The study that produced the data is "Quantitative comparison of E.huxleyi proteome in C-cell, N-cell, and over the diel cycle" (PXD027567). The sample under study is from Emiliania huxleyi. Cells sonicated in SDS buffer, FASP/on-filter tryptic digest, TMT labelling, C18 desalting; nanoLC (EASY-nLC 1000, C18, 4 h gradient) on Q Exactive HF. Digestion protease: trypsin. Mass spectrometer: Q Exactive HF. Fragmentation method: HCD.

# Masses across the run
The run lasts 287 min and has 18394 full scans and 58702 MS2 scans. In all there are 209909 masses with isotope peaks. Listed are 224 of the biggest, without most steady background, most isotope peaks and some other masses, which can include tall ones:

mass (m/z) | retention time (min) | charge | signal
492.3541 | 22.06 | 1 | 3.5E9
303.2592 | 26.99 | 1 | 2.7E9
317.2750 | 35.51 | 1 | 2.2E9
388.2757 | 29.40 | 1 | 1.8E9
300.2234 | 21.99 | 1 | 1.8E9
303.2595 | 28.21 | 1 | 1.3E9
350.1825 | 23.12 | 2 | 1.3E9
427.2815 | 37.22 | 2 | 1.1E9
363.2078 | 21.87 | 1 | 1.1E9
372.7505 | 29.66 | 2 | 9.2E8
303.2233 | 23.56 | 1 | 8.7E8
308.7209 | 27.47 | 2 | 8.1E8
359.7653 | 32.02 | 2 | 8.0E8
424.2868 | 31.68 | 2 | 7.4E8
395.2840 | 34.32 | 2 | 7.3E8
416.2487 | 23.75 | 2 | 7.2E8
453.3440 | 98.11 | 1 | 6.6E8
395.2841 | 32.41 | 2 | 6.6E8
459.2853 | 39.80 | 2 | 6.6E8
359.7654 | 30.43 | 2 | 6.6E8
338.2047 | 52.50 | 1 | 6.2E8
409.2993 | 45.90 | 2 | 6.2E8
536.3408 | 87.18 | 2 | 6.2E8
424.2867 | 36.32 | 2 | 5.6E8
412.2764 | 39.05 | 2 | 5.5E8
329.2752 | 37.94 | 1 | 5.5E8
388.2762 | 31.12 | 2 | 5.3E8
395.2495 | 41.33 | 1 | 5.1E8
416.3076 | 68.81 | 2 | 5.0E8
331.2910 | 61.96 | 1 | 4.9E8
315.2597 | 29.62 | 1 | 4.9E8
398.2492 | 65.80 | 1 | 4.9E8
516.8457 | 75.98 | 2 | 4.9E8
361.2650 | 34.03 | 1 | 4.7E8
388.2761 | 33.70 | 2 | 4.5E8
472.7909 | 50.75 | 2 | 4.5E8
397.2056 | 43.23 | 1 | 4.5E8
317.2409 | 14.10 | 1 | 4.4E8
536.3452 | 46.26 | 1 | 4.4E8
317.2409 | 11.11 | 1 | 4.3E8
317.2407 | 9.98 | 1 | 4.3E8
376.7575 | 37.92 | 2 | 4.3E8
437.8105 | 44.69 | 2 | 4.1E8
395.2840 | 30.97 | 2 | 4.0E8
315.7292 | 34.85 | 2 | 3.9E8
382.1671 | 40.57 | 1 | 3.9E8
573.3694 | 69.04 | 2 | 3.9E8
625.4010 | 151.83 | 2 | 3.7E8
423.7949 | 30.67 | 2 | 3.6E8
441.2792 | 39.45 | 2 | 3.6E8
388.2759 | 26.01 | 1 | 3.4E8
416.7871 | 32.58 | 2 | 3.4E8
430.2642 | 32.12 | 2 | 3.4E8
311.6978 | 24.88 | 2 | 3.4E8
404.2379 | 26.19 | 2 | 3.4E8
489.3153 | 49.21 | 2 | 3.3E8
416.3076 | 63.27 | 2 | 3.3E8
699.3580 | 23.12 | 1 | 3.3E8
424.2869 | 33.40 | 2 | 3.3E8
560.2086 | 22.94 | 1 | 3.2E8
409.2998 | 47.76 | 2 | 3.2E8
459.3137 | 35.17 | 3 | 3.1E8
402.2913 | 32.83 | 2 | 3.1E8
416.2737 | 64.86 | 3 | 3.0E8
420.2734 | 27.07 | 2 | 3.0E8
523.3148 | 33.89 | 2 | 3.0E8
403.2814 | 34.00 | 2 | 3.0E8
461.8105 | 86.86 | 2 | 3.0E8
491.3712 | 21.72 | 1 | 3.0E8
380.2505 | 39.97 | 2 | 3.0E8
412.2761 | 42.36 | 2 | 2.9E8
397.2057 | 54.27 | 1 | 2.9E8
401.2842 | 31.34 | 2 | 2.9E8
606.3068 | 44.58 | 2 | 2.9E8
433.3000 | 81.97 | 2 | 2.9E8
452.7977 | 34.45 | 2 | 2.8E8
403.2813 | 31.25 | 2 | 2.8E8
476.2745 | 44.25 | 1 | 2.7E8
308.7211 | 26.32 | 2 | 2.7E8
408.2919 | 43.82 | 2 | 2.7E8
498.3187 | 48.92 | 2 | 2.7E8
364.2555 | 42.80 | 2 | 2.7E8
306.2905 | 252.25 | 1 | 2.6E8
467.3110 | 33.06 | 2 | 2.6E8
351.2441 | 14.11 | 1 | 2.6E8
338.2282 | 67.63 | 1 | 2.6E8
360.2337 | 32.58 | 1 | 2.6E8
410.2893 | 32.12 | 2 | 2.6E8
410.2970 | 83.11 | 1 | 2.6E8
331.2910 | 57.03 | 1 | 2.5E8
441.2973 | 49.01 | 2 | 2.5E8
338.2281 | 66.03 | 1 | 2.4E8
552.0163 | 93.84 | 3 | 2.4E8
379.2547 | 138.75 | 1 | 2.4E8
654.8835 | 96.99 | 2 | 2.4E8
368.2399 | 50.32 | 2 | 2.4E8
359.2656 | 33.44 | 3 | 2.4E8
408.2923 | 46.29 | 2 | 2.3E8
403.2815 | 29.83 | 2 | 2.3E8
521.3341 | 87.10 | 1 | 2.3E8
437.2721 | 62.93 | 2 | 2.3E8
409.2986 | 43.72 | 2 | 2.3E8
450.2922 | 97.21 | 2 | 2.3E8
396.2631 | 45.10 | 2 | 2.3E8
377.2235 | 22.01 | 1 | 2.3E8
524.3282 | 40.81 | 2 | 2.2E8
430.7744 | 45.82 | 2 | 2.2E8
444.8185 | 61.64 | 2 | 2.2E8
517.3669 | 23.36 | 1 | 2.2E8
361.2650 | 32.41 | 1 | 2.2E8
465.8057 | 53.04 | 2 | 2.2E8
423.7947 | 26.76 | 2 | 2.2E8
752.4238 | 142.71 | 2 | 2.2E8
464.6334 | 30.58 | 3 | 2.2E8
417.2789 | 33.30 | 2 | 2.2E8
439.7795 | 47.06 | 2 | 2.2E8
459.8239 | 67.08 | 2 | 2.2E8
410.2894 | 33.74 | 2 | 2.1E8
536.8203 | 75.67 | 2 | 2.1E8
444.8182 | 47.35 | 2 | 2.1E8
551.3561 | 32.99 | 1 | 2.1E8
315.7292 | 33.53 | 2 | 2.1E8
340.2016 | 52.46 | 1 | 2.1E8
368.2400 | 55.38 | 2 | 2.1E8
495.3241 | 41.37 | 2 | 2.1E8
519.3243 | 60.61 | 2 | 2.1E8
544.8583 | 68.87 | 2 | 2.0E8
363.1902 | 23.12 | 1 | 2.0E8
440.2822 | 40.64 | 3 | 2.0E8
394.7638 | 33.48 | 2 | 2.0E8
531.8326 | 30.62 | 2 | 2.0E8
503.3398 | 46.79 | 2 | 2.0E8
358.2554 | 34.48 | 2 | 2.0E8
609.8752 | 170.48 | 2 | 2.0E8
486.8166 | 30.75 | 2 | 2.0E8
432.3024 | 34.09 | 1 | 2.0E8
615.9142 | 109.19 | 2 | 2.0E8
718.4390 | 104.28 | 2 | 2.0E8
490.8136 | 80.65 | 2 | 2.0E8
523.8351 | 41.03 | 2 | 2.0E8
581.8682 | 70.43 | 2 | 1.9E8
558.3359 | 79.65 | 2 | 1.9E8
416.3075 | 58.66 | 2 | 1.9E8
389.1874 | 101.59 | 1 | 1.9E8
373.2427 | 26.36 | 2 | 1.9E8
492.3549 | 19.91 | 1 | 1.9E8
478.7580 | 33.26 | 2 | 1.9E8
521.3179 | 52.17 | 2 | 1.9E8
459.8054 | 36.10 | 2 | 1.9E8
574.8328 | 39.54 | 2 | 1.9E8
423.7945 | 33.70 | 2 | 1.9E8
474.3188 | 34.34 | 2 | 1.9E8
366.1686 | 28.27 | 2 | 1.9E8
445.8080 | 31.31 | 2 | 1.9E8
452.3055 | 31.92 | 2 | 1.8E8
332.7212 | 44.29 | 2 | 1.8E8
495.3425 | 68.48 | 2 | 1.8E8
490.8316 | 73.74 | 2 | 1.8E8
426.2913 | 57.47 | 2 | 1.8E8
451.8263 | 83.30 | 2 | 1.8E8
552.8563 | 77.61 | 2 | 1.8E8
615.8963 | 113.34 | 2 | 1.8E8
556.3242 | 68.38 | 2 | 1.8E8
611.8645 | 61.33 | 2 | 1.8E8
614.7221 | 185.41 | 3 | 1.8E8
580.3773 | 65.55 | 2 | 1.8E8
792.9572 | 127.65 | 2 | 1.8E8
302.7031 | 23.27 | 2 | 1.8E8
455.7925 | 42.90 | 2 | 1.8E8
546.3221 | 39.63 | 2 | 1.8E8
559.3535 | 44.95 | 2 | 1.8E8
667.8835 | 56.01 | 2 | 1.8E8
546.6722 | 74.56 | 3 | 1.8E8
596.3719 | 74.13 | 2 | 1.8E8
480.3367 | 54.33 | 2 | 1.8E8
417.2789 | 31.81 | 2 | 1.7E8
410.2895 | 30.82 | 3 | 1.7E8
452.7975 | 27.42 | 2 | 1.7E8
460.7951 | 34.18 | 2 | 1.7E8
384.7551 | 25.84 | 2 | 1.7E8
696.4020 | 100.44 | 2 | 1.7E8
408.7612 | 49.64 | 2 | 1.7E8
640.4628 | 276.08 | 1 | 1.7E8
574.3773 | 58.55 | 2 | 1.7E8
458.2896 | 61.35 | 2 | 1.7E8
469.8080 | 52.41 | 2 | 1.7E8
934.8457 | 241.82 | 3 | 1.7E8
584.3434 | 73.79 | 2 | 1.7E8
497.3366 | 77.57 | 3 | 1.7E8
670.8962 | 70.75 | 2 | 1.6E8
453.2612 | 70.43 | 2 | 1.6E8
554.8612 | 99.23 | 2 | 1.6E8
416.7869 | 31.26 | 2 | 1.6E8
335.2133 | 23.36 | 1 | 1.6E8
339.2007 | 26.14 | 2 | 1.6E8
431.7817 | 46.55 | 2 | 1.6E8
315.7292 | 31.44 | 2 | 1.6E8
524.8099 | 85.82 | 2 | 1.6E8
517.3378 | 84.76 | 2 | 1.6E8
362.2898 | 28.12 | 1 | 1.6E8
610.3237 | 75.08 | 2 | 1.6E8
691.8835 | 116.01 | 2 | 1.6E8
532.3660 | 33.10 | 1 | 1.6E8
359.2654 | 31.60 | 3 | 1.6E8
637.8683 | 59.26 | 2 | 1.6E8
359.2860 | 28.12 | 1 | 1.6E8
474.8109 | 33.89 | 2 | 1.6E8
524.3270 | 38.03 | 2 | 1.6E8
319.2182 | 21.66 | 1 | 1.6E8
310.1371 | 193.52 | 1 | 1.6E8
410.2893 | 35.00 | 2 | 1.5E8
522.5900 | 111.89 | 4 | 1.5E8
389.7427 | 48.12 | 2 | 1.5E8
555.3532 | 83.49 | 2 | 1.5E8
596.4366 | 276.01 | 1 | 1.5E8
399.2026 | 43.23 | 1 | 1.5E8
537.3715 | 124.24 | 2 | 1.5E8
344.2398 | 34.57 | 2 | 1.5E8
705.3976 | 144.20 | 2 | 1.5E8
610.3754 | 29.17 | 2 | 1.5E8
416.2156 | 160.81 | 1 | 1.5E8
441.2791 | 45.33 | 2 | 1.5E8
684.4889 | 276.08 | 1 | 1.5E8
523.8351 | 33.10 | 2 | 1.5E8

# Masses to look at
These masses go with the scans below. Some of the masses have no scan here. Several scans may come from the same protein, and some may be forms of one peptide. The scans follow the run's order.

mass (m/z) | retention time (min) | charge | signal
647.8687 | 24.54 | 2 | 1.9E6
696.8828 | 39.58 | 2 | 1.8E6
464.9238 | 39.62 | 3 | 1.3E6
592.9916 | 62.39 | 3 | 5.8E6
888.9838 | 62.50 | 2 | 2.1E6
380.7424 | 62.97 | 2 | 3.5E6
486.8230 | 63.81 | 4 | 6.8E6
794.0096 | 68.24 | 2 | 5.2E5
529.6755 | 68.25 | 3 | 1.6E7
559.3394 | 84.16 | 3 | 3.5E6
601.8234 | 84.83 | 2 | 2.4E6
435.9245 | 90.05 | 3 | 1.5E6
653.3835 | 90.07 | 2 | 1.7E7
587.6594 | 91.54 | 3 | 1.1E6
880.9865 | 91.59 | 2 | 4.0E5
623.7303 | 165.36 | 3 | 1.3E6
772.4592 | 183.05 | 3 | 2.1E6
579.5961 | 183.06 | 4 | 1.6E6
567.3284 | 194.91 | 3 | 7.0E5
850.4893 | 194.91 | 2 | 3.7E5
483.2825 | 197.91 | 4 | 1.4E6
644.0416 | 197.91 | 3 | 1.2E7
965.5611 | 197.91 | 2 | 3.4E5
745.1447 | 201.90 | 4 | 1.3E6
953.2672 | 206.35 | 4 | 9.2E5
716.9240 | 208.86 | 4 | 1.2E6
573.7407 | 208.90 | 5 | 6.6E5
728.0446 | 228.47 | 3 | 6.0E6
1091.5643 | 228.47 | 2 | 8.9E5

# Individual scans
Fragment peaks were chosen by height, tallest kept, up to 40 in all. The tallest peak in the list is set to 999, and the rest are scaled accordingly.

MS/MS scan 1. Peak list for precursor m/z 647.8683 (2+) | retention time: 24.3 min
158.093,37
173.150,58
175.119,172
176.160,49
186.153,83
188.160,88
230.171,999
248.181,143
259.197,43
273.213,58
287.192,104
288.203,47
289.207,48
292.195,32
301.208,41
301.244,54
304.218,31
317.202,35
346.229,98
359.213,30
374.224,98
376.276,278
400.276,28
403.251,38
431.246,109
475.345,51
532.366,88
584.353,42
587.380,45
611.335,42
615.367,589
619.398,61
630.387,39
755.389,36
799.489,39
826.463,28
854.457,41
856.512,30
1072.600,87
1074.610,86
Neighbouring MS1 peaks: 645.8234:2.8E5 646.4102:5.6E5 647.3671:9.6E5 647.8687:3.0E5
Ranking:
1. (+229.16)-GSGPM(+15.99)SGVK(+229.16) as its M+1 isotope - secure, 98%
Assignments: 230.171 -> whole tag | 615.367 -> p-64^2 | 376.276 -> y1 | 431.246 -> b3 | 287.192 -> b1 | 374.224 -> b2 | 346.229 -> a2 | 532.366 -> y3 | 619.398 -> y4 | 475.345 -> y2 | 259.197 -> a1 | 611.335 -> b5-64 | 854.457 -> b8-64 | 799.489 -> y6-64 | 403.251 -> a3 | 755.389 -> b7-64 | 856.512 -> y7-64

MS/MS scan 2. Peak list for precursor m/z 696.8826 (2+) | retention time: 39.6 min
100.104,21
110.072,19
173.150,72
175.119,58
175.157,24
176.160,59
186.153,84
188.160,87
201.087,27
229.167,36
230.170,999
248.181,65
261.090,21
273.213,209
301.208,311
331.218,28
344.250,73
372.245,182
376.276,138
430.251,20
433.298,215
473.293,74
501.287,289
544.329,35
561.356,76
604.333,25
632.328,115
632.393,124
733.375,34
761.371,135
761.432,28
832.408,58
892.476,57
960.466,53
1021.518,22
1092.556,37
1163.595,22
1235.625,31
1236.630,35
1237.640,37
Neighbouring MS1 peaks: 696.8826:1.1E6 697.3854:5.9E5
Ranking:
1. (+229.16)-AAEMEAQGK(+229.16) - secure, 99%
Assignments: 230.170 -> whole tag | 301.208 -> b1 | 501.287 -> b3 | 433.298 -> y2 | 273.213 -> a1 | 372.245 -> b2 | 376.276 -> y1 | 761.371 -> b5 | 632.393 -> y4 | 632.328 -> b4 | 561.356 -> y3 | 473.293 -> a3 | 344.250 -> a2 | 832.408 -> b6 | 892.476 -> y6 | 960.466 -> b7 | 1092.556 -> y8 | 544.329 -> y3-17 | 733.375 -> a5 | 761.432 -> y5 | 201.087 -> int AE | 604.333 -> a4 | 1021.518 -> y7 | 261.090 -> int EM

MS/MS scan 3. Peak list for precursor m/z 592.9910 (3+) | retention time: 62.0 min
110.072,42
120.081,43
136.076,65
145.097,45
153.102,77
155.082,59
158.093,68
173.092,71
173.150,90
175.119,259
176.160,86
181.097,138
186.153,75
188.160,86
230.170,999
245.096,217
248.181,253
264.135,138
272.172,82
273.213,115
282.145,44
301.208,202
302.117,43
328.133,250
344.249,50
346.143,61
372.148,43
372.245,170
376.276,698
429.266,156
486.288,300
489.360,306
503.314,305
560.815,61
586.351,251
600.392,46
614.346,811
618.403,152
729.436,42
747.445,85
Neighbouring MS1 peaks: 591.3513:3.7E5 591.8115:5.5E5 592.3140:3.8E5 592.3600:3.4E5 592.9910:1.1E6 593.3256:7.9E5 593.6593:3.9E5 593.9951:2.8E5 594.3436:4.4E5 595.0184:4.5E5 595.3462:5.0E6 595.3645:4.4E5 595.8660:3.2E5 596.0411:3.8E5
Ranking:
1. (+229.16)-AAGGQPM(+15.99)TAEELK(+229.16) - secure, 99%
Assignments: 230.170 -> whole tag | 614.346 -> b5 | 376.276 -> y1 | 489.360 -> y2 | 486.288 -> b4 | 586.351 -> a5 | 328.133 -> int PM(+15.99)T-18 | 245.096 -> int PM(+15.99) | 301.208 -> b1 | 372.245 -> b2 | 429.266 -> b3 | 618.403 -> y3 | 273.213 -> a1 | 747.445 -> y4 | 173.092 -> int TA | 346.143 -> int PM(+15.99)T | 155.082 -> int TA-18 | 344.249 -> a2 | 600.392 -> y3-18 | 145.097 -> int TA-28 | 729.436 -> y4-18

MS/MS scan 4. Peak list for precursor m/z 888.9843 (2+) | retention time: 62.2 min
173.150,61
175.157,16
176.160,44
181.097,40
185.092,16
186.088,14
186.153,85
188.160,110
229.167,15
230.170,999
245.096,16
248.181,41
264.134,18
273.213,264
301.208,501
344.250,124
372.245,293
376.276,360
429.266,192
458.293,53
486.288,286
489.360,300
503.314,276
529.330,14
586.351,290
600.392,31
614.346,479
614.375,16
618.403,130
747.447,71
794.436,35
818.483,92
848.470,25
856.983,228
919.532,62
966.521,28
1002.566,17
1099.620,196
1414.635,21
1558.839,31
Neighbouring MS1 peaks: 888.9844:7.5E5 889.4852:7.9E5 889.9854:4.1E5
The same neutral mass as scan 3, at another charge and at about the same time. Recurring here: scan 3's b2, b3, b4, b5, y1, y2, y3 and y4.
Ranking:
1. (+229.16)-AAGGQPM(+15.99)TAEELK(+229.16) - secure, 99%
Assignments: 230.170 -> whole tag | 301.208 -> b1 | 614.346 -> b5 | 376.276 -> y1 | 489.360 -> y2 | 372.245 -> b2 | 586.351 -> a5 | 486.288 -> b4 | 273.213 -> a1 | 856.983 -> p-64^2 | 1099.620 -> y8-64 | 429.266 -> b3 | 618.403 -> y3 | 344.250 -> a2 | 818.483 -> y5 | 747.447 -> y4 | 919.532 -> y6 | 458.293 -> a4 | 794.436 -> b7-64 | 600.392 -> y3-18 | 966.521 -> b9-64 | 1002.566 -> y7-64 | 245.096 -> int PM(+15.99) | 186.088 -> int GQ

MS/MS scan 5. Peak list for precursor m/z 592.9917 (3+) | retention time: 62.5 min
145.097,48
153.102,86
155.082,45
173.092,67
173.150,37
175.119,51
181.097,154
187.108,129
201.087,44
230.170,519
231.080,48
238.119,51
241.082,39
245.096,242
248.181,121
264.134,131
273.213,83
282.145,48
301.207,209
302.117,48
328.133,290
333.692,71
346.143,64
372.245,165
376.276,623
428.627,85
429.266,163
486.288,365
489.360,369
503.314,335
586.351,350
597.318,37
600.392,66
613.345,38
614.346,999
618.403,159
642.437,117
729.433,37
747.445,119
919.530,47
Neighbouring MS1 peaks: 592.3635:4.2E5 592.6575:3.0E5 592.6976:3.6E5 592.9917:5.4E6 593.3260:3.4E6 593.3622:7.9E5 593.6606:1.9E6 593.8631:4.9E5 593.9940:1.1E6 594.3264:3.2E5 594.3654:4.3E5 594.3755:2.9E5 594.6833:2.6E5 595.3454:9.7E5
The same neutral mass as scan 4, at another charge and at about the same time. Shared peaks include that scan's b3, b4, b5, y1, y2, y3, y4 and y6.
Ranking:
1. (+229.16)-AAGGQPM(+15.99)TAEELK(+229.16) - secure, 99%
Assignments: 614.346 -> b5 | 376.276 -> y1 | 230.170 -> whole tag | 489.360 -> y2 | 486.288 -> b4 | 586.351 -> a5 | 328.133 -> int PM(+15.99)T-18 | 245.096 -> int PM(+15.99) | 301.207 -> b1 | 372.245 -> b2 | 429.266 -> b3 | 618.403 -> y3 | 747.445 -> y4 | 273.213 -> a1 | 173.092 -> int TA | 600.392 -> y3-18 | 346.143 -> int PM(+15.99)T | 145.097 -> int TA-28 | 919.530 -> y6 | 155.082 -> int TA-18 | 201.087 -> int AE | 597.318 -> b5-17 | 729.433 -> y4-18

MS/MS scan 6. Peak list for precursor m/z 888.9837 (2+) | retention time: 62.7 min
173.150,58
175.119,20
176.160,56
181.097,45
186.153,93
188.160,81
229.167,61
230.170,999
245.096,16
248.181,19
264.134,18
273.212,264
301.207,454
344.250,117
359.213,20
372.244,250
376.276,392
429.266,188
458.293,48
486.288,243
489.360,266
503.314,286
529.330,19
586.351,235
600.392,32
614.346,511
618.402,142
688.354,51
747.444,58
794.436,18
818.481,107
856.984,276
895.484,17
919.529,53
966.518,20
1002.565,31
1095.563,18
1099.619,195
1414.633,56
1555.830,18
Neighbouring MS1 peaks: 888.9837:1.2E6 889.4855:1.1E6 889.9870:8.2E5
Same neutral mass as scan 5, at another charge and at about the same time. Recurring here: that scan's b3, b4, b5, y1, y2, y3, y4 and y6.
Ranking:
1. (+229.16)-AAGGQPM(+15.99)TAEELK(+229.16) - secure, 99%
Assignments: 230.170 -> whole tag | 614.346 -> b5 | 301.207 -> b1 | 376.276 -> y1 | 856.984 -> p-64^2 | 489.360 -> y2 | 273.212 -> a1 | 372.244 -> b2 | 486.288 -> b4 | 586.351 -> a5 | 1099.619 -> y8-64 | 429.266 -> b3 | 618.402 -> y3 | 344.250 -> a2 | 818.481 -> y5 | 747.444 -> y4 | 919.529 -> y6 | 458.293 -> a4 | 600.392 -> y3-18 | 1002.565 -> y7-64 | 966.518 -> b9-64 | 794.436 -> b7-64 | 1095.563 -> b10-64 | 895.484 -> b8-64 | 245.096 -> int PM(+15.99)

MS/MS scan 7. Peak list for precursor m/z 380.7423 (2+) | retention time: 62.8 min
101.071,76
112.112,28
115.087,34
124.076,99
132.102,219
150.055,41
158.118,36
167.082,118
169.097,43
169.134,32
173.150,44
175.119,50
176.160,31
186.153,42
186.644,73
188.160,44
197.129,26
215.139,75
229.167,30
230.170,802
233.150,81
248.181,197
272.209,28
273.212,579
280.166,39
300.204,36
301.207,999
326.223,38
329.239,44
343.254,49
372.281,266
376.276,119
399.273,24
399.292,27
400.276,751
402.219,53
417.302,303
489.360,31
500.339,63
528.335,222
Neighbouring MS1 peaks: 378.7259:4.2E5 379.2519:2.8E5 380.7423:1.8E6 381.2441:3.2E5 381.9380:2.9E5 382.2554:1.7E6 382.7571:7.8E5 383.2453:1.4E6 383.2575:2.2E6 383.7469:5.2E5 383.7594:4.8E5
Ranking: unknown

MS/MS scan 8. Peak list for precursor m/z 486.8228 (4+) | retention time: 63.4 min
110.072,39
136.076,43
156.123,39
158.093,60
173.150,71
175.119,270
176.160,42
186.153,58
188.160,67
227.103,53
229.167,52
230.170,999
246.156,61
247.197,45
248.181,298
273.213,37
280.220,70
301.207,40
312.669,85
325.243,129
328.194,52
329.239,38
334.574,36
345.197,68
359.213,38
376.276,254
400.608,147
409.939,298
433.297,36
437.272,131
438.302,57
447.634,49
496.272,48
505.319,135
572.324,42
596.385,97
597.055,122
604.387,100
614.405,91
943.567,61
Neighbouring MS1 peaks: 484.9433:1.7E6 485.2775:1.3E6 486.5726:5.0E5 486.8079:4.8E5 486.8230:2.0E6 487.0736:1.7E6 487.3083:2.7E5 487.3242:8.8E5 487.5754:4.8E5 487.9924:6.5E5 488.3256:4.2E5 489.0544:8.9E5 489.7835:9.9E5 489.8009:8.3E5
Ranking:
1. (+229.16)-K(+229.16)GK(+229.16)PEIVEK(+229.16) - secure, 99%
Assignments: 230.170 -> whole tag | 409.939 -> b5^3 | 376.276 -> y1 | 505.319 -> y2 | 604.387 -> y3 | 614.405 -> b5^2 | 943.567 -> y6 | 447.634 -> b6^3 | 334.574 -> b3^3

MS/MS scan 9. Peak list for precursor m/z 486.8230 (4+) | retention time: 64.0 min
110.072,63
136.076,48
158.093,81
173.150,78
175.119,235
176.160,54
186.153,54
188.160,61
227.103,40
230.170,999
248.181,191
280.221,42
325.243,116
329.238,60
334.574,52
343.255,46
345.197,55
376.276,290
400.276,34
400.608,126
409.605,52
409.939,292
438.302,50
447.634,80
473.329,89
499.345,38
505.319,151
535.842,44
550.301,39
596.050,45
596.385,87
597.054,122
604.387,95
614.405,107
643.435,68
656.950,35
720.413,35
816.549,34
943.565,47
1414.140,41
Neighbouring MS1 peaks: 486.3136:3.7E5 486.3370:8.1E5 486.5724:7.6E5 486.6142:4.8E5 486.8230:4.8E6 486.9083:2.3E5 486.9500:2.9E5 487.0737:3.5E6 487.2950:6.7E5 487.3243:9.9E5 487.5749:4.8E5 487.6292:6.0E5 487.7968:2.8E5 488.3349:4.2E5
The same precursor as scan 8. Shared peaks include scan 8's b3^3, b5^2, b5^3, b6^3, y1, y2, y3 and y6.
Ranking:
1. (+229.16)-K(+229.16)GK(+229.16)PEIVEK(+229.16) - secure, 99%
Assignments: 230.170 -> whole tag | 409.939 -> b5^3 | 376.276 -> y1 | 505.319 -> y2 | 614.405 -> b5^2 | 604.387 -> y3 | 447.634 -> b6^3 | 334.574 -> b3^3 | 943.565 -> y6

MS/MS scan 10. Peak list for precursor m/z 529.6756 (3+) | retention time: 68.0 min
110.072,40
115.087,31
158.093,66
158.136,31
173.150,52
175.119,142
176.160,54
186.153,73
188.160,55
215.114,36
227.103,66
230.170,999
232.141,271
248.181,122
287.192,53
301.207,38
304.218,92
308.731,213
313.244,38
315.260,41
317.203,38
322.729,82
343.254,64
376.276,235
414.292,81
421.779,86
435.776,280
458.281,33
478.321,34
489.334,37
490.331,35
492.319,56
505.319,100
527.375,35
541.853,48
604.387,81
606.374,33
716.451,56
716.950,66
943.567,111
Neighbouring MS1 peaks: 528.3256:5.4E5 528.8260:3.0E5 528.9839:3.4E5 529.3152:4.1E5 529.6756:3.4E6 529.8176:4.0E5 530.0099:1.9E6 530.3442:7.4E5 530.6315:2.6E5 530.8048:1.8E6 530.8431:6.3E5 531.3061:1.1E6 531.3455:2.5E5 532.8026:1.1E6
Against scan 8, the neutral mass is about 357.26 Da lighter. Shared peaks include that scan's y1, y2, y3 and y6. Shifted by that mass, divided by the ion's charge: scan 8's b5^2 to 435.776 (b4^2 here).
Ranking:
1. (+229.16)-GK(+229.16)PEIVEK(+229.16) - secure, 99%
Assignments: 230.170 -> whole tag | 435.776 -> b4^2 | 376.276 -> y1 | 943.567 -> y6 | 505.319 -> y2 | 322.729 -> b2^2 | 604.387 -> y3 | 492.319 -> b5^2 | 287.192 -> b1 | 541.853 -> b6^2 | 606.374 -> b7^2

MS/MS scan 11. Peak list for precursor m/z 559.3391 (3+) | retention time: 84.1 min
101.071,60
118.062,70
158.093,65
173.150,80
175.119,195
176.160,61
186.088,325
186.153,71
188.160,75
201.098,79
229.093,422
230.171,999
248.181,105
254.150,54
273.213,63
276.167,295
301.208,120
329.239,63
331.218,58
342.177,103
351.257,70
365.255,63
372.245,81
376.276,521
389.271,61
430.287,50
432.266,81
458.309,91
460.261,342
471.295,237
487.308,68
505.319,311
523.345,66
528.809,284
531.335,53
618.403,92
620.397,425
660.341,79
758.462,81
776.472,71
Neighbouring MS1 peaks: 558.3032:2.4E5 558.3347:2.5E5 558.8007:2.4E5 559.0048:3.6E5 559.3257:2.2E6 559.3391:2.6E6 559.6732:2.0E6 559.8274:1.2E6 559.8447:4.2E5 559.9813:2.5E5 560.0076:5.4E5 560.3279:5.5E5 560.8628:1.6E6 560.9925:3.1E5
Ranking:
1. (+229.16)-AAK(+229.16)PDDPFK(+229.16) - secure, 99%
Assignments: 230.171 -> whole tag | 376.276 -> y1 | 620.397 -> y3 | 528.809 -> b6^2 | 471.295 -> b5^2 | 301.208 -> b1 | 372.245 -> b2 | 523.345 -> y2 | 273.213 -> a1 | 365.255 -> b3^2

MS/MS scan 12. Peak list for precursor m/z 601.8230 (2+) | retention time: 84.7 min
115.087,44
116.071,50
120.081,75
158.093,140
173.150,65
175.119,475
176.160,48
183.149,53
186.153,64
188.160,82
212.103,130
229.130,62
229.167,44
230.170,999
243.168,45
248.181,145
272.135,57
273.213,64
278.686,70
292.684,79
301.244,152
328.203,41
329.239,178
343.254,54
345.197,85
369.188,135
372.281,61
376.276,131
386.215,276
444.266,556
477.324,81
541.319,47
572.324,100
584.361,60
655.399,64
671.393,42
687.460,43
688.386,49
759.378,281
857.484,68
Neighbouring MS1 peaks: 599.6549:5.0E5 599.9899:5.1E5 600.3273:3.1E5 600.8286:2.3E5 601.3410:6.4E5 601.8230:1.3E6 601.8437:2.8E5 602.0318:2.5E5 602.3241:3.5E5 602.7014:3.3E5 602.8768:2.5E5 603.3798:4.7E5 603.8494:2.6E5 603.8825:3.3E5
Ranking:
1. (+229.16)-VDPFEPNR - secure, 99%
Assignments: 230.170 -> whole tag | 444.266 -> b2 | 175.119 -> y1 | 759.378 -> y6 | 386.215 -> y3 | 329.239 -> b1 | 301.244 -> a1 | 158.093 -> y1-17 | 369.188 -> y3-17 | 212.103 -> int PN | 120.081 -> immonium F | 272.135 -> y2-17 | 688.386 -> b4 | 541.319 -> b3

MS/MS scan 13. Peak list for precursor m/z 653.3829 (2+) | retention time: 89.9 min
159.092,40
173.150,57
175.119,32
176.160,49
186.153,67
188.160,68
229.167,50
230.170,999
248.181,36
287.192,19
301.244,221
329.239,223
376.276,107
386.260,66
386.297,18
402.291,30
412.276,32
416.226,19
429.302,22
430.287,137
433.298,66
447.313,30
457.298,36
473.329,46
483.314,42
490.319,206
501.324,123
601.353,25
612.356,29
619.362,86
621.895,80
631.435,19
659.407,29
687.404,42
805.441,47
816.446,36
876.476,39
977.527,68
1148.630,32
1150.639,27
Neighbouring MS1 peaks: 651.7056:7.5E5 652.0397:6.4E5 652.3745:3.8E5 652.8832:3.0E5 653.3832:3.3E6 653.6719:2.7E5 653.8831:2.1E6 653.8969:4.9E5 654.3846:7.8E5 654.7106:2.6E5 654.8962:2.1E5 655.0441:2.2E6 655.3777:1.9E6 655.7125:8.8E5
Ranking:
1. (+229.16)-VTAWEGGK(+229.16) - secure, 99%
Assignments: 230.170 -> whole tag | 329.239 -> b1 | 301.244 -> a1 | 490.319 -> y3 | 430.287 -> b2 | 501.324 -> b3 | 376.276 -> y1 | 619.362 -> y4 | 977.527 -> y7 | 433.298 -> y2 | 805.441 -> y5 | 473.329 -> a3 | 687.404 -> b4 | 483.314 -> b3-18 | 159.092 -> immonium W | 876.476 -> y6 | 816.446 -> b5 | 412.276 -> b2-18 | 402.291 -> a2 | 659.407 -> a4 | 601.353 -> y4-18

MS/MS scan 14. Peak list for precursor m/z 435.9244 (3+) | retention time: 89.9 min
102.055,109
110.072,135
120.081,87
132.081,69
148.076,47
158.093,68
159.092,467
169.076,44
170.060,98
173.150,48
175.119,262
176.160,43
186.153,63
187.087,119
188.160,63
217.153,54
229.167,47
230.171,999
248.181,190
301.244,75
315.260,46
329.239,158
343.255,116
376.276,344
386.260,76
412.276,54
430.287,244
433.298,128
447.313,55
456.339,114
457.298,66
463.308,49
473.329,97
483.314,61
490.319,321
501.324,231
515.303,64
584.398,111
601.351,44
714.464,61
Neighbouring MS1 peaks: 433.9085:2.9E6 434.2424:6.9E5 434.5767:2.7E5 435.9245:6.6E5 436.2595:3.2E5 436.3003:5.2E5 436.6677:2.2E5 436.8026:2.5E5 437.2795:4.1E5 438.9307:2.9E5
The same neutral mass as scan 13, in a different charge state and at about the same time. Shared peaks include that scan's b1, b2, b3, y1, y2 and y3.
Ranking:
1. (+229.16)-VTAWEGGK(+229.16) - secure, 99%
Assignments: 230.171 -> whole tag | 159.092 -> immonium W | 376.276 -> y1 | 490.319 -> y3 | 430.287 -> b2 | 501.324 -> b3 | 329.239 -> b1 | 433.298 -> y2 | 102.055 -> immonium E | 473.329 -> a3 | 301.244 -> a1 | 483.314 -> b3-18 | 412.276 -> b2-18 | 217.153 -> y2^2 | 601.351 -> y4-18

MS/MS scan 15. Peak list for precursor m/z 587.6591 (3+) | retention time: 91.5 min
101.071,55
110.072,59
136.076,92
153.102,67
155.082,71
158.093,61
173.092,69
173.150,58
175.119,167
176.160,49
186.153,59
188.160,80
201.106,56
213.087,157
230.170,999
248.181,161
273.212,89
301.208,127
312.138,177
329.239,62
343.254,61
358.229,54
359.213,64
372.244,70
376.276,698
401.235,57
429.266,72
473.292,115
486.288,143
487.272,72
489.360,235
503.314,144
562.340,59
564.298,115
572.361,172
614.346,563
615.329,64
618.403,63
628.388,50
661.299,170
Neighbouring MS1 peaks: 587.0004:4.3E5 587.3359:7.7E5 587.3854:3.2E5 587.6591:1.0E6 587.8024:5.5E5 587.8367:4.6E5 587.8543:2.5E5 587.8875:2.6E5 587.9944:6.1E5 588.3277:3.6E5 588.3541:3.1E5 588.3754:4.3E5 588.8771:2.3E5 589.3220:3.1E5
Compared with scan 3, this peptide measures about 16.00 Da lighter. The peaks in common include scan 3's b1, b2, b3, b4, b5, y1, y2 and y3.
Ranking:
1. (+229.16)-AAGGQPMTAEELK(+229.16) - secure, 99%
Assignments: 230.170 -> whole tag | 376.276 -> y1 | 614.346 -> b5 | 489.360 -> y2 | 486.288 -> b4 | 301.208 -> b1 | 273.212 -> a1 | 429.266 -> b3 | 372.244 -> b2 | 618.403 -> y3 | 401.235 -> y5-17^2 | 101.071 -> immonium Q

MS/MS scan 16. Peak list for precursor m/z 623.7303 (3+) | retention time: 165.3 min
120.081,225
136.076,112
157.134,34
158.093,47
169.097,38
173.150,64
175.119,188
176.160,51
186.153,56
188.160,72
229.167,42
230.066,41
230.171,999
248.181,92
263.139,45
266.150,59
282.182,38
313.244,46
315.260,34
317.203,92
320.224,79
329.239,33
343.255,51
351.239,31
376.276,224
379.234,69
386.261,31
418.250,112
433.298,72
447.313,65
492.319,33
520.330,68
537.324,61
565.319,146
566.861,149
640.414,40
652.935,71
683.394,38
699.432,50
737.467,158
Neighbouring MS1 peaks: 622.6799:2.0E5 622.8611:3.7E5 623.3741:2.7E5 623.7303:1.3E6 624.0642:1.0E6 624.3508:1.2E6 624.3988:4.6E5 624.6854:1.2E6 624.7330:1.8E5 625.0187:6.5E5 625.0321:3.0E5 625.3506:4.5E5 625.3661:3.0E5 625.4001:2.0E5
Ranking:
1. (+229.16)-STFPIK(+229.16)PPALIAR - secure, 99%
Assignments: 230.171 -> whole tag | 120.081 -> immonium F | 175.119 -> y1 | 737.467 -> y7 | 566.861 -> b6^2 | 565.319 -> b3 | 418.250 -> b2 | 317.203 -> b1 | 652.935 -> y10^2 | 379.234 -> int PPAL | 537.324 -> a3 | 266.150 -> int PPA | 699.432 -> b9^2 | 158.093 -> y1-17 | 640.414 -> y6 | 282.182 -> int PAL | 492.319 -> int PPALI

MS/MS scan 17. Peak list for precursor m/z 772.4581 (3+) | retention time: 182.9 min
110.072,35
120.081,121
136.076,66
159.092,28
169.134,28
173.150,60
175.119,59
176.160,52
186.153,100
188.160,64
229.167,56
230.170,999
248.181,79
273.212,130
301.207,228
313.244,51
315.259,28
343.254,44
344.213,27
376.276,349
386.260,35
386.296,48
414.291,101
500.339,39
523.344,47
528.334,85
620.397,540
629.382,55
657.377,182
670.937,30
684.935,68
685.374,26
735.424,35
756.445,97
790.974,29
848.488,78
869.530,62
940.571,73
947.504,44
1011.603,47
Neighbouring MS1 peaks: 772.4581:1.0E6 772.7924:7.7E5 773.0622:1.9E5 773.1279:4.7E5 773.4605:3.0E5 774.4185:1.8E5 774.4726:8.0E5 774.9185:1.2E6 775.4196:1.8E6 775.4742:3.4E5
Against scan 11, the neutral mass is about 639.36 Da heavier. The peaks in common include that scan's b1, y1, y2 and y3. Moved by the same mass, divided by the ion's charge: that scan's b2 to 1011.603 (b8 here), b3^2 to 684.935 (b9^2 here), b5^2 to 790.974 (b11^2 here), b6^2 to 848.488 (b12^2 here).
Ranking:
1. (+229.16)-ALNEVLAAK(+229.16)PDDPFK(+229.16) - secure, 99%
Assignments: 230.170 -> whole tag | 620.397 -> y3 | 376.276 -> y1 | 301.207 -> b1 | 657.377 -> b4 | 273.212 -> a1 | 120.081 -> immonium F | 414.291 -> b2 | 756.445 -> b5 | 528.334 -> b3 | 848.488 -> b12^2 | 940.571 -> b7 | 684.935 -> b9^2 | 869.530 -> b6 | 629.382 -> a4 | 386.296 -> a2 | 523.344 -> y2 | 1011.603 -> b8 | 947.504 -> y6 | 500.339 -> a3 | 735.424 -> y4 | 790.974 -> b11^2 | 685.374 -> int K(+229.16)PDD

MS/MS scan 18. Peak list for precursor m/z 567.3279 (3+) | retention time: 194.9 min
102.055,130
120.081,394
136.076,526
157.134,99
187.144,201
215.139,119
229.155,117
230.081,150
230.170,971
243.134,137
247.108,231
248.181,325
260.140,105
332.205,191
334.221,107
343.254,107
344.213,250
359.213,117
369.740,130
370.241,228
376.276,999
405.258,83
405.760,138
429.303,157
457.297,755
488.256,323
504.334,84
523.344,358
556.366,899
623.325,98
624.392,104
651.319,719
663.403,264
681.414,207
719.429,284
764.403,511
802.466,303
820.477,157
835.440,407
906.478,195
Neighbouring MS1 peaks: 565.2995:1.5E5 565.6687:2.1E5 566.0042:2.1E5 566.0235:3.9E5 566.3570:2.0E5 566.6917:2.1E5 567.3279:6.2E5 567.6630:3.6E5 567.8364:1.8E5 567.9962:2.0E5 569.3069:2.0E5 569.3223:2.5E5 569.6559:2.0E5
Ranking:
1. (+229.16)-EEYLAALGTFK(+229.16) - secure, 99%
Assignments: 376.276 -> y1 | 230.170 -> whole tag | 651.319 -> b3 | 136.076 -> immonium Y | 764.403 -> b4 | 835.440 -> b5 | 120.081 -> immonium F | 523.344 -> y2 | 488.256 -> b2 | 663.403 -> y4-18 | 681.414 -> y4 | 906.478 -> b6 | 332.205 -> y4-18^2 | 102.055 -> immonium E | 359.213 -> b1 | 624.392 -> y3 | 623.325 -> a3

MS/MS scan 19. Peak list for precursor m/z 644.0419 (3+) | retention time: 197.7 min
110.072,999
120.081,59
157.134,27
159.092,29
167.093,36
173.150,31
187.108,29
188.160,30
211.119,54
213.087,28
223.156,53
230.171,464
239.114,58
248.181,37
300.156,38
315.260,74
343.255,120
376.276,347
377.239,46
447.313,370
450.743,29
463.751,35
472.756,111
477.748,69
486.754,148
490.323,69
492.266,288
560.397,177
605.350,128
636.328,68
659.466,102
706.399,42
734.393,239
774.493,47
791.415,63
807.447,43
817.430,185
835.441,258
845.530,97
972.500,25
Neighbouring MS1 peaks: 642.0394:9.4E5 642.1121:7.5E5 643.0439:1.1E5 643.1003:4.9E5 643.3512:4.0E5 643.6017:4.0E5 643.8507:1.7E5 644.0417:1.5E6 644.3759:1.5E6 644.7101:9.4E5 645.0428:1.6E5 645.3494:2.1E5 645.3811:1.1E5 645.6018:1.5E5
Ranking:
1. (+229.16)-FDLETHIADVIAK(+229.16) - secure, 99%
Assignments: 110.072 -> immonium H | 230.171 -> whole tag | 447.313 -> y2 | 376.276 -> y1 | 492.266 -> b2 | 835.441 -> b5 | 734.393 -> b4 | 817.430 -> b5-18 | 560.397 -> y3 | 486.754 -> b6^2 | 605.350 -> b3 | 659.466 -> y4 | 845.530 -> y6 | 477.748 -> b6-18^2 | 636.328 -> b9^2 | 120.081 -> immonium F | 239.114 -> int TH | 211.119 -> int TH-28 | 774.493 -> y5 | 377.239 -> b1 | 807.447 -> a5 | 706.399 -> a4 | 300.156 -> int IAD | 972.500 -> b6

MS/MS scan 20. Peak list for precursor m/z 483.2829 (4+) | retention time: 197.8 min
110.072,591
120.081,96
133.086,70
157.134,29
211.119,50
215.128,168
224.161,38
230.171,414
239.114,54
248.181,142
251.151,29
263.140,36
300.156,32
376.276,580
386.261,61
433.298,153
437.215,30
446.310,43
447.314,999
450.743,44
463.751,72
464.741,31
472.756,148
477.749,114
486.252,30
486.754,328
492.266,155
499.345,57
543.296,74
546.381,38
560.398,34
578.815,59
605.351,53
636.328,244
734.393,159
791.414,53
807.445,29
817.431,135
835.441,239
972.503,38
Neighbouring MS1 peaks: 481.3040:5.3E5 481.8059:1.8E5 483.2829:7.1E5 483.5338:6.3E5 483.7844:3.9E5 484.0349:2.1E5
The same neutral mass as scan 19, in a different charge state and at about the same time. Recurring here: that scan's b4, b5, b6, b6^2, b9^2, y1, y2 and y3.
Ranking:
1. (+229.16)-FDLETHIADVIAK(+229.16) - secure, 99%
Assignments: 447.314 -> y2 | 110.072 -> immonium H | 376.276 -> y1 | 230.171 -> whole tag | 486.754 -> b6^2 | 636.328 -> b9^2 | 835.441 -> b5 | 734.393 -> b4 | 492.266 -> b2 | 817.431 -> b5-18 | 477.749 -> b6-18^2 | 120.081 -> immonium F | 543.296 -> b7^2 | 578.815 -> b8^2 | 239.114 -> int TH | 605.351 -> b3 | 211.119 -> int TH-28 | 972.503 -> b6 | 224.161 -> y2^2 | 560.398 -> y3 | 300.156 -> int IAD | 437.215 -> int HIAD | 251.151 -> int HI | 807.445 -> a5

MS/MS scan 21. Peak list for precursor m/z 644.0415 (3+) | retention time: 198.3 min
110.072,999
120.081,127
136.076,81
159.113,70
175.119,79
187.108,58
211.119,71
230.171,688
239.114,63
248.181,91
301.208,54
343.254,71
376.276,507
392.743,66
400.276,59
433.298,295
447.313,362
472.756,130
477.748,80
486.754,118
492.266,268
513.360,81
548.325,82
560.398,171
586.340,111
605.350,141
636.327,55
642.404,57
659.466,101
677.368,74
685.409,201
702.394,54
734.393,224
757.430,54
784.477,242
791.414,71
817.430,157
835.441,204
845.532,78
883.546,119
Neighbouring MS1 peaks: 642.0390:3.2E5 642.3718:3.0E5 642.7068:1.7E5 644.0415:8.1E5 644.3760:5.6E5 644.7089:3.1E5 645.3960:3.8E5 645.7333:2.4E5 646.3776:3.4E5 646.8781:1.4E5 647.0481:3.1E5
The same neutral mass as scan 20, at another charge and at about the same time. Shared peaks include scan 20's b3, b4, b5, b6^2, b9^2, y1, y2 and y3.
Ranking:
1. (+229.16)-FDLETHIADVIAK(+229.16) - secure, 99%
Assignments: 110.072 -> immonium H | 230.171 -> whole tag | 376.276 -> y1 | 447.313 -> y2 | 492.266 -> b2 | 734.393 -> b4 | 835.441 -> b5 | 560.398 -> y3 | 817.430 -> b5-18 | 605.350 -> b3 | 120.081 -> immonium F | 486.754 -> b6^2 | 659.466 -> y4 | 477.748 -> b6-18^2 | 845.532 -> y6 | 211.119 -> int TH-28 | 239.114 -> int TH | 636.327 -> b9^2

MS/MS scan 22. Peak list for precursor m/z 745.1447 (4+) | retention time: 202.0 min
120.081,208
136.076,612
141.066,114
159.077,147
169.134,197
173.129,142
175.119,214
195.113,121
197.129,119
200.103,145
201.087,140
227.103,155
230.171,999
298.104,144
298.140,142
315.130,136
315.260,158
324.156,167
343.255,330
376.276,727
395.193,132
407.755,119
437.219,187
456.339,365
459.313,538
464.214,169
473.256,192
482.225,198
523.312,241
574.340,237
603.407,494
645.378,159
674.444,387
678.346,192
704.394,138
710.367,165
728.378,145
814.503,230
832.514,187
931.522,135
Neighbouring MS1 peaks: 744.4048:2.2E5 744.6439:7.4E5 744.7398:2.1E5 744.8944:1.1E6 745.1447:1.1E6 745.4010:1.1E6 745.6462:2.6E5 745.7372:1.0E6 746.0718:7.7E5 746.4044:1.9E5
Ranking:
1. (+229.16)-ILFAASLGDGTPPEASPVAQDADM(+15.99)K(+229.16) as its M+2 isotope - probable, 90%
Assignments: 230.171 -> whole tag | 376.276 -> y1 | 459.313 -> y2-64 | 603.407 -> b3 | 674.444 -> b4 | 456.339 -> b2 | 343.255 -> b1 | 523.312 -> y2 | 574.340 -> y3-64 | 814.503 -> b6-18 | 120.081 -> immonium F | 482.225 -> int PPEAS | 832.514 -> b6 | 324.156 -> int PPE | 645.378 -> y4-64 | 315.260 -> a1 | 298.140 -> int PEA | 315.130 -> int AQD | 395.193 -> int PPEA

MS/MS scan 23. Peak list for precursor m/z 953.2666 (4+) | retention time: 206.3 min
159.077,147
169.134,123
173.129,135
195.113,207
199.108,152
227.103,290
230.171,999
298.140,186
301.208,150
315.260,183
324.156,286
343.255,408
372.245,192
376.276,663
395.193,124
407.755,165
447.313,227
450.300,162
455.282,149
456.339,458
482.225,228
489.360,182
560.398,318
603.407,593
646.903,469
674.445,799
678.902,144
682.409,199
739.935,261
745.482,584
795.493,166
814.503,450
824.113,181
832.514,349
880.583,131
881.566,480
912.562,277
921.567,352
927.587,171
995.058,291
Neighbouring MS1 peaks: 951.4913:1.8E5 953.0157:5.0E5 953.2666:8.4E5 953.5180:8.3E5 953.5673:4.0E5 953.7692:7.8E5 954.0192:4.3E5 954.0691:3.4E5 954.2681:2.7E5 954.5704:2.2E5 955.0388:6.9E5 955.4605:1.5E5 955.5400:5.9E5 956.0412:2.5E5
Ranking:
1. (+229.16)-ILFAASLGDGTPPEASPVAQDADM(+15.99)K(+229.16)EYLAK(+229.16) as its M+1 isotope - probable, 90%
Assignments: 230.171 -> whole tag | 674.445 -> b4 | 376.276 -> y1 | 603.407 -> b3 | 745.482 -> b5 | 646.903 -> y7-64^2 | 456.339 -> b2 | 814.503 -> b6-18 | 343.255 -> b1 | 832.514 -> b6 | 560.398 -> y3 | 227.103 -> int PE | 324.156 -> int PPE | 482.225 -> int PPEAS | 447.313 -> y2 | 195.113 -> int PP | 298.140 -> int PEA | 315.260 -> a1 | 927.587 -> b7-18 | 199.108 -> int TP | 159.077 -> int AS | 678.902 -> y7^2 | 395.193 -> int PPEA

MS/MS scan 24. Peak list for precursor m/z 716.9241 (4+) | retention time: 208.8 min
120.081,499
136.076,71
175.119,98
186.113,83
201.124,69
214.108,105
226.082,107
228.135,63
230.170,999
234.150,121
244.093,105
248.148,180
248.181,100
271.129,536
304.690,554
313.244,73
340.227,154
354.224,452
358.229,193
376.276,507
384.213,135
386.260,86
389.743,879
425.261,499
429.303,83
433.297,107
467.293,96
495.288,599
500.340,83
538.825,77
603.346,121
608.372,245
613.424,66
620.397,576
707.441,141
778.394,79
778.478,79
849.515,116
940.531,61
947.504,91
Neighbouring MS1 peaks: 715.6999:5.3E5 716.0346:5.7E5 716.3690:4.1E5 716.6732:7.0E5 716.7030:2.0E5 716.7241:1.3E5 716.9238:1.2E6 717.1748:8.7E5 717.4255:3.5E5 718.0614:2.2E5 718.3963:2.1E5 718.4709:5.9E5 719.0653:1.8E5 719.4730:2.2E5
Ranking:
1. (+229.16)-QHLVAALNEVLAAK(+229.16)PDDPFK(+229.16) as its M+1 isotope - secure, 99%
Assignments: 230.170 -> whole tag | 389.743 -> b5^2 | 495.288 -> b2 | 620.397 -> y3 | 304.690 -> b3^2 | 376.276 -> y1 | 425.261 -> b6^2 | 120.081 -> immonium F | 354.224 -> b4^2 | 608.372 -> b3 | 358.229 -> b1 | 248.148 -> b2^2 | 707.441 -> b4 | 603.346 -> b9^2 | 849.515 -> b6 | 226.082 -> int NE-18 | 244.093 -> int NE | 467.293 -> a2 | 947.504 -> y6 | 429.303 -> int AK(+229.16) | 500.340 -> int AAK(+229.16) | 778.478 -> b5 | 538.825 -> b8^2 | 613.424 -> int LAAK(+229.16) | 228.135 -> int LN

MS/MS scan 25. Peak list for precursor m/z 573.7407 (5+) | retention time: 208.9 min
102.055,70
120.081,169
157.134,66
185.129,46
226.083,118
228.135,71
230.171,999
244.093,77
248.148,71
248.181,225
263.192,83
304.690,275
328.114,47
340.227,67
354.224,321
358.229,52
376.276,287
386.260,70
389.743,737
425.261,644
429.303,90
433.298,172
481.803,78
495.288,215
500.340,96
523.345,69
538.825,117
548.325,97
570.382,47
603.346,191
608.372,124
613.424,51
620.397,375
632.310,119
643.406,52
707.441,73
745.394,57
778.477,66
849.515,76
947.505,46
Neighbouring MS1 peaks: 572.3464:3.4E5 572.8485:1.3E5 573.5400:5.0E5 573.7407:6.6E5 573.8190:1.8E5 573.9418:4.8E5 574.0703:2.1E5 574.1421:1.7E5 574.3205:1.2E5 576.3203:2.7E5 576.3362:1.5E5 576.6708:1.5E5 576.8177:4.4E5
Ranking:
1. (+229.16)-QHLVAALNEVLAAK(+229.16)PDDPFK(+229.16) as its M+1 isotope - secure, 99%
Assignments: 230.171 -> whole tag | 389.743 -> b5^2 | 425.261 -> b6^2 | 620.397 -> y3 | 354.224 -> b4^2 | 376.276 -> y1 | 304.690 -> b3^2 | 495.288 -> b2 | 603.346 -> b9^2 | 120.081 -> immonium F | 608.372 -> b3 | 226.083 -> int NE-18 | 538.825 -> b8^2 | 500.340 -> int AAK(+229.16) | 429.303 -> int AK(+229.16) | 481.803 -> b7^2 | 244.093 -> int NE | 849.515 -> b6 | 707.441 -> b4 | 248.148 -> b2^2 | 228.135 -> int LN | 102.055 -> immonium E | 523.345 -> y2 | 157.134 -> int AL-28 | 778.477 -> b5 | 358.229 -> b1 | 613.424 -> int LAAK(+229.16) | 328.114 -> int PDD | 185.129 -> int AL | 947.505 -> y6

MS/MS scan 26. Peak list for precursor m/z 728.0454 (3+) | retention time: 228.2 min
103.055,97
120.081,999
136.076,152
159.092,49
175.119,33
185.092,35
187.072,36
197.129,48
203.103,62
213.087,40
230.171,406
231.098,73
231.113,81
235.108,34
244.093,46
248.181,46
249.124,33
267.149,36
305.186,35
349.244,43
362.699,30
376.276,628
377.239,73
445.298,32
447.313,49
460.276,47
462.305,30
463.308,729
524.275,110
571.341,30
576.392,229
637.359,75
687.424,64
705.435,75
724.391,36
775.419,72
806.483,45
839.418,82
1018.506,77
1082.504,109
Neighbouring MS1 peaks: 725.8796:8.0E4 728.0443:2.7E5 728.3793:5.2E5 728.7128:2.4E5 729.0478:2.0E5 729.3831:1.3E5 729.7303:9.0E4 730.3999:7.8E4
Ranking:
1. (+229.16)-FM(+15.99)ISDAGDFFTELSK(+229.16) - secure, 99%
Assignments: 120.081 -> immonium F | 463.308 -> y2 | 376.276 -> y1 | 230.171 -> whole tag | 576.392 -> y3 | 524.275 -> b2 | 1082.504 -> b8 | 839.418 -> b5 | 231.113 -> int FT-18 | 1018.506 -> b8-64 | 705.435 -> y4 | 637.359 -> b3 | 231.098 -> int TE | 377.239 -> b1 | 775.419 -> b5-64 | 687.424 -> y4-18 | 203.103 -> int TE-28 | 460.276 -> b2-64 | 244.093 -> int DAG | 806.483 -> y5 | 349.244 -> a1 | 213.087 -> int TE-18 | 724.391 -> b4 | 187.072 -> int DA | 249.124 -> int FT | 445.298 -> y2-18

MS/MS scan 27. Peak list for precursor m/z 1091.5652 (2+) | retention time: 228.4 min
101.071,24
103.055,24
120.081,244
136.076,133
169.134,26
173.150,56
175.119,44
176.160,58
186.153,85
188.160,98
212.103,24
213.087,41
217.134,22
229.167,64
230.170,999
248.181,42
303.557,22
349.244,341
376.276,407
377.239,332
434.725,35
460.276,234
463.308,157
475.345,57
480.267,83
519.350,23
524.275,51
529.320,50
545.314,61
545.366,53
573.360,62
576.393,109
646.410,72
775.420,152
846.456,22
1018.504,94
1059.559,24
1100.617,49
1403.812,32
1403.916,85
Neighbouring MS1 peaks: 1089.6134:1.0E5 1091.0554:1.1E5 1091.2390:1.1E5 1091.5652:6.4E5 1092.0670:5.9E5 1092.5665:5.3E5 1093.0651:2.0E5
The same neutral mass as scan 26, at another charge and at about the same time. Recurring here: that scan's b1, b2, y1, y2 and y3.
Ranking:
1. (+229.16)-FM(+15.99)ISDAGDFFTELSK(+229.16) - probable, 90%
Assignments: 230.170 -> whole tag | 376.276 -> y1 | 349.244 -> a1 | 377.239 -> b1 | 120.081 -> immonium F | 460.276 -> b2-64 | 463.308 -> y2 | 775.420 -> b5-64 | 576.393 -> y3 | 1018.504 -> b8-64 | 573.360 -> b3-64 | 524.275 -> b2 | 1100.617 -> y7 | 1059.559 -> p-64^2 | 846.456 -> b6-64

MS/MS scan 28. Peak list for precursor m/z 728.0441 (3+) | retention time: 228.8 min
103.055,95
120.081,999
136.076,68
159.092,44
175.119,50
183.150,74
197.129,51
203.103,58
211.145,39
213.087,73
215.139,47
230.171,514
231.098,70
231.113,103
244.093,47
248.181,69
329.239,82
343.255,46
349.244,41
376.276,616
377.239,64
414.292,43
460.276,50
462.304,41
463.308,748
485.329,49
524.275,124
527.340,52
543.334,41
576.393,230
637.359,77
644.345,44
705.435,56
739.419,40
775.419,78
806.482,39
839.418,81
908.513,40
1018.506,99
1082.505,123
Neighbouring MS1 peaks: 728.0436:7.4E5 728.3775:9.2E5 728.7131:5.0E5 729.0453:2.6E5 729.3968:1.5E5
Same precursor as scan 26. Shared peaks include that scan's b3, b5, b8, y1, y2, y3, y4 and y5.
Ranking:
1. (+229.16)-FM(+15.99)ISDAGDFFTELSK(+229.16) - secure, 99%
Assignments: 120.081 -> immonium F | 463.308 -> y2 | 376.276 -> y1 | 230.171 -> whole tag | 576.393 -> y3 | 524.275 -> b2 | 1082.505 -> b8 | 1018.506 -> b8-64 | 839.418 -> b5 | 775.419 -> b5-64 | 637.359 -> b3 | 213.087 -> int TE-18 | 231.098 -> int TE | 377.239 -> b1 | 203.103 -> int TE-28 | 705.435 -> y4 | 460.276 -> b2-64 | 244.093 -> int DAG | 349.244 -> a1 | 806.482 -> y5

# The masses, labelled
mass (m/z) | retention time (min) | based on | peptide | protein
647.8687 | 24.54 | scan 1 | (+229.16)-GSGPM(+15.99)SGVK(+229.16) as its M+1 isotope | Uncharacterized protein (A0A7S3TZW7)
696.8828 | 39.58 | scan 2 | (+229.16)-AAEMEAQGK(+229.16) | Uncharacterized protein (A0A7S3TZW7)
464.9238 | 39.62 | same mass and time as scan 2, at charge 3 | (+229.16)-AAEMEAQGK(+229.16) | Uncharacterized protein (A0A7S3TZW7)
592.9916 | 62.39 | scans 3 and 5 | (+229.16)-AAGGQPM(+15.99)TAEELK(+229.16) | Uncharacterized protein (A0A7S3TZW7)
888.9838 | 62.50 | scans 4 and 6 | (+229.16)-AAGGQPM(+15.99)TAEELK(+229.16) | Uncharacterized protein (A0A7S3TZW7)
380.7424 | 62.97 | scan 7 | no label | -
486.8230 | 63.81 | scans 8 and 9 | (+229.16)-K(+229.16)GK(+229.16)PEIVEK(+229.16) | Uncharacterized protein (R1E2F8)
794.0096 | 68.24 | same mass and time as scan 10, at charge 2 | (+229.16)-GK(+229.16)PEIVEK(+229.16) | Uncharacterized protein (R1E2F8)
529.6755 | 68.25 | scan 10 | (+229.16)-GK(+229.16)PEIVEK(+229.16) | Uncharacterized protein (R1E2F8)
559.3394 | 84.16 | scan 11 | (+229.16)-AAK(+229.16)PDDPFK(+229.16) | Uncharacterized protein (A0A7S3TZW7)
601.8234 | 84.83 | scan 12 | (+229.16)-VDPFEPNR | Uncharacterized protein (R1G1L6)
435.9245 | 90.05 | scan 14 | (+229.16)-VTAWEGGK(+229.16) | Uncharacterized protein (R1E2F8)
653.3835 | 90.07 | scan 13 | (+229.16)-VTAWEGGK(+229.16) | Uncharacterized protein (R1E2F8)
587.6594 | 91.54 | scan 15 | (+229.16)-AAGGQPMTAEELK(+229.16) | Uncharacterized protein (A0A7S3TZW7)
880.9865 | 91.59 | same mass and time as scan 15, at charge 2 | (+229.16)-AAGGQPMTAEELK(+229.16) | Uncharacterized protein (A0A7S3TZW7)
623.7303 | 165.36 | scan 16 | (+229.16)-STFPIK(+229.16)PPALIAR | Uncharacterized protein (R1G1L6)
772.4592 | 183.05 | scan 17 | (+229.16)-ALNEVLAAK(+229.16)PDDPFK(+229.16) | Uncharacterized protein (A0A7S3TZW7)
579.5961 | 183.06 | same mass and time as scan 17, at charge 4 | (+229.16)-ALNEVLAAK(+229.16)PDDPFK(+229.16) | Uncharacterized protein (A0A7S3TZW7)
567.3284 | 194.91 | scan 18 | (+229.16)-EEYLAALGTFK(+229.16) | Uncharacterized protein (R1G1L6)
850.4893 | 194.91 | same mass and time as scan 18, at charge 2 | (+229.16)-EEYLAALGTFK(+229.16) | Uncharacterized protein (R1G1L6)
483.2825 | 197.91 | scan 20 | (+229.16)-FDLETHIADVIAK(+229.16) | Uncharacterized protein (A0A7S3TZW7)
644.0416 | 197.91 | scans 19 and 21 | (+229.16)-FDLETHIADVIAK(+229.16) | Uncharacterized protein (A0A7S3TZW7)
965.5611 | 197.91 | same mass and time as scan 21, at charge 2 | (+229.16)-FDLETHIADVIAK(+229.16) | Uncharacterized protein (A0A7S3TZW7)
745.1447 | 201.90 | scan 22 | (+229.16)-ILFAASLGDGTPPEASPVAQDADM(+15.99)K(+229.16) as its M+2 isotope | Uncharacterized protein (A0A7S3TZW7)
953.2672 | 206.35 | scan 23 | (+229.16)-ILFAASLGDGTPPEASPVAQDADM(+15.99)K(+229.16)EYLAK(+229.16) as its M+1 isotope | Uncharacterized protein (A0A7S3TZW7)
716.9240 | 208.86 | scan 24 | (+229.16)-QHLVAALNEVLAAK(+229.16)PDDPFK(+229.16) as its M+1 isotope | Uncharacterized protein (A0A7S3TZW7)
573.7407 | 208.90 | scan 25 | (+229.16)-QHLVAALNEVLAAK(+229.16)PDDPFK(+229.16) as its M+1 isotope | Uncharacterized protein (A0A7S3TZW7)
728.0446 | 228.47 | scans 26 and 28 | (+229.16)-FM(+15.99)ISDAGDFFTELSK(+229.16) | Uncharacterized protein (A0A7S3TZW7)
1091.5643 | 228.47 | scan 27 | (+229.16)-FM(+15.99)ISDAGDFFTELSK(+229.16) | Uncharacterized protein (A0A7S3TZW7)

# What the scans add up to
- Scans 1, 2, 3, 4, 5, 6, 11, 15, 17, 19, 20, 21, 22, 23, 24, 25, 26, 27 and 28: 10 peptides of Uncharacterized protein (EHUX00137_LOCUS46314, A0A7S3TZW7). These scans cover residues 27-46, 51-93, 97-120, 124-136 and 168-176 of its 208 residues.
- Scans 8, 9, 10, 13 and 14: 3 peptides of Uncharacterized protein (EMIHUDRAFT_349242, R1E2F8). These scans cover residues 44-60 of its 65 residues.
- Scans 12, 16 and 18: 3 peptides of Uncharacterized protein (EMIHUDRAFT_251416, R1G1L6). These scans cover residues 52-64, 99-109 and 126-133 of its 242 residues.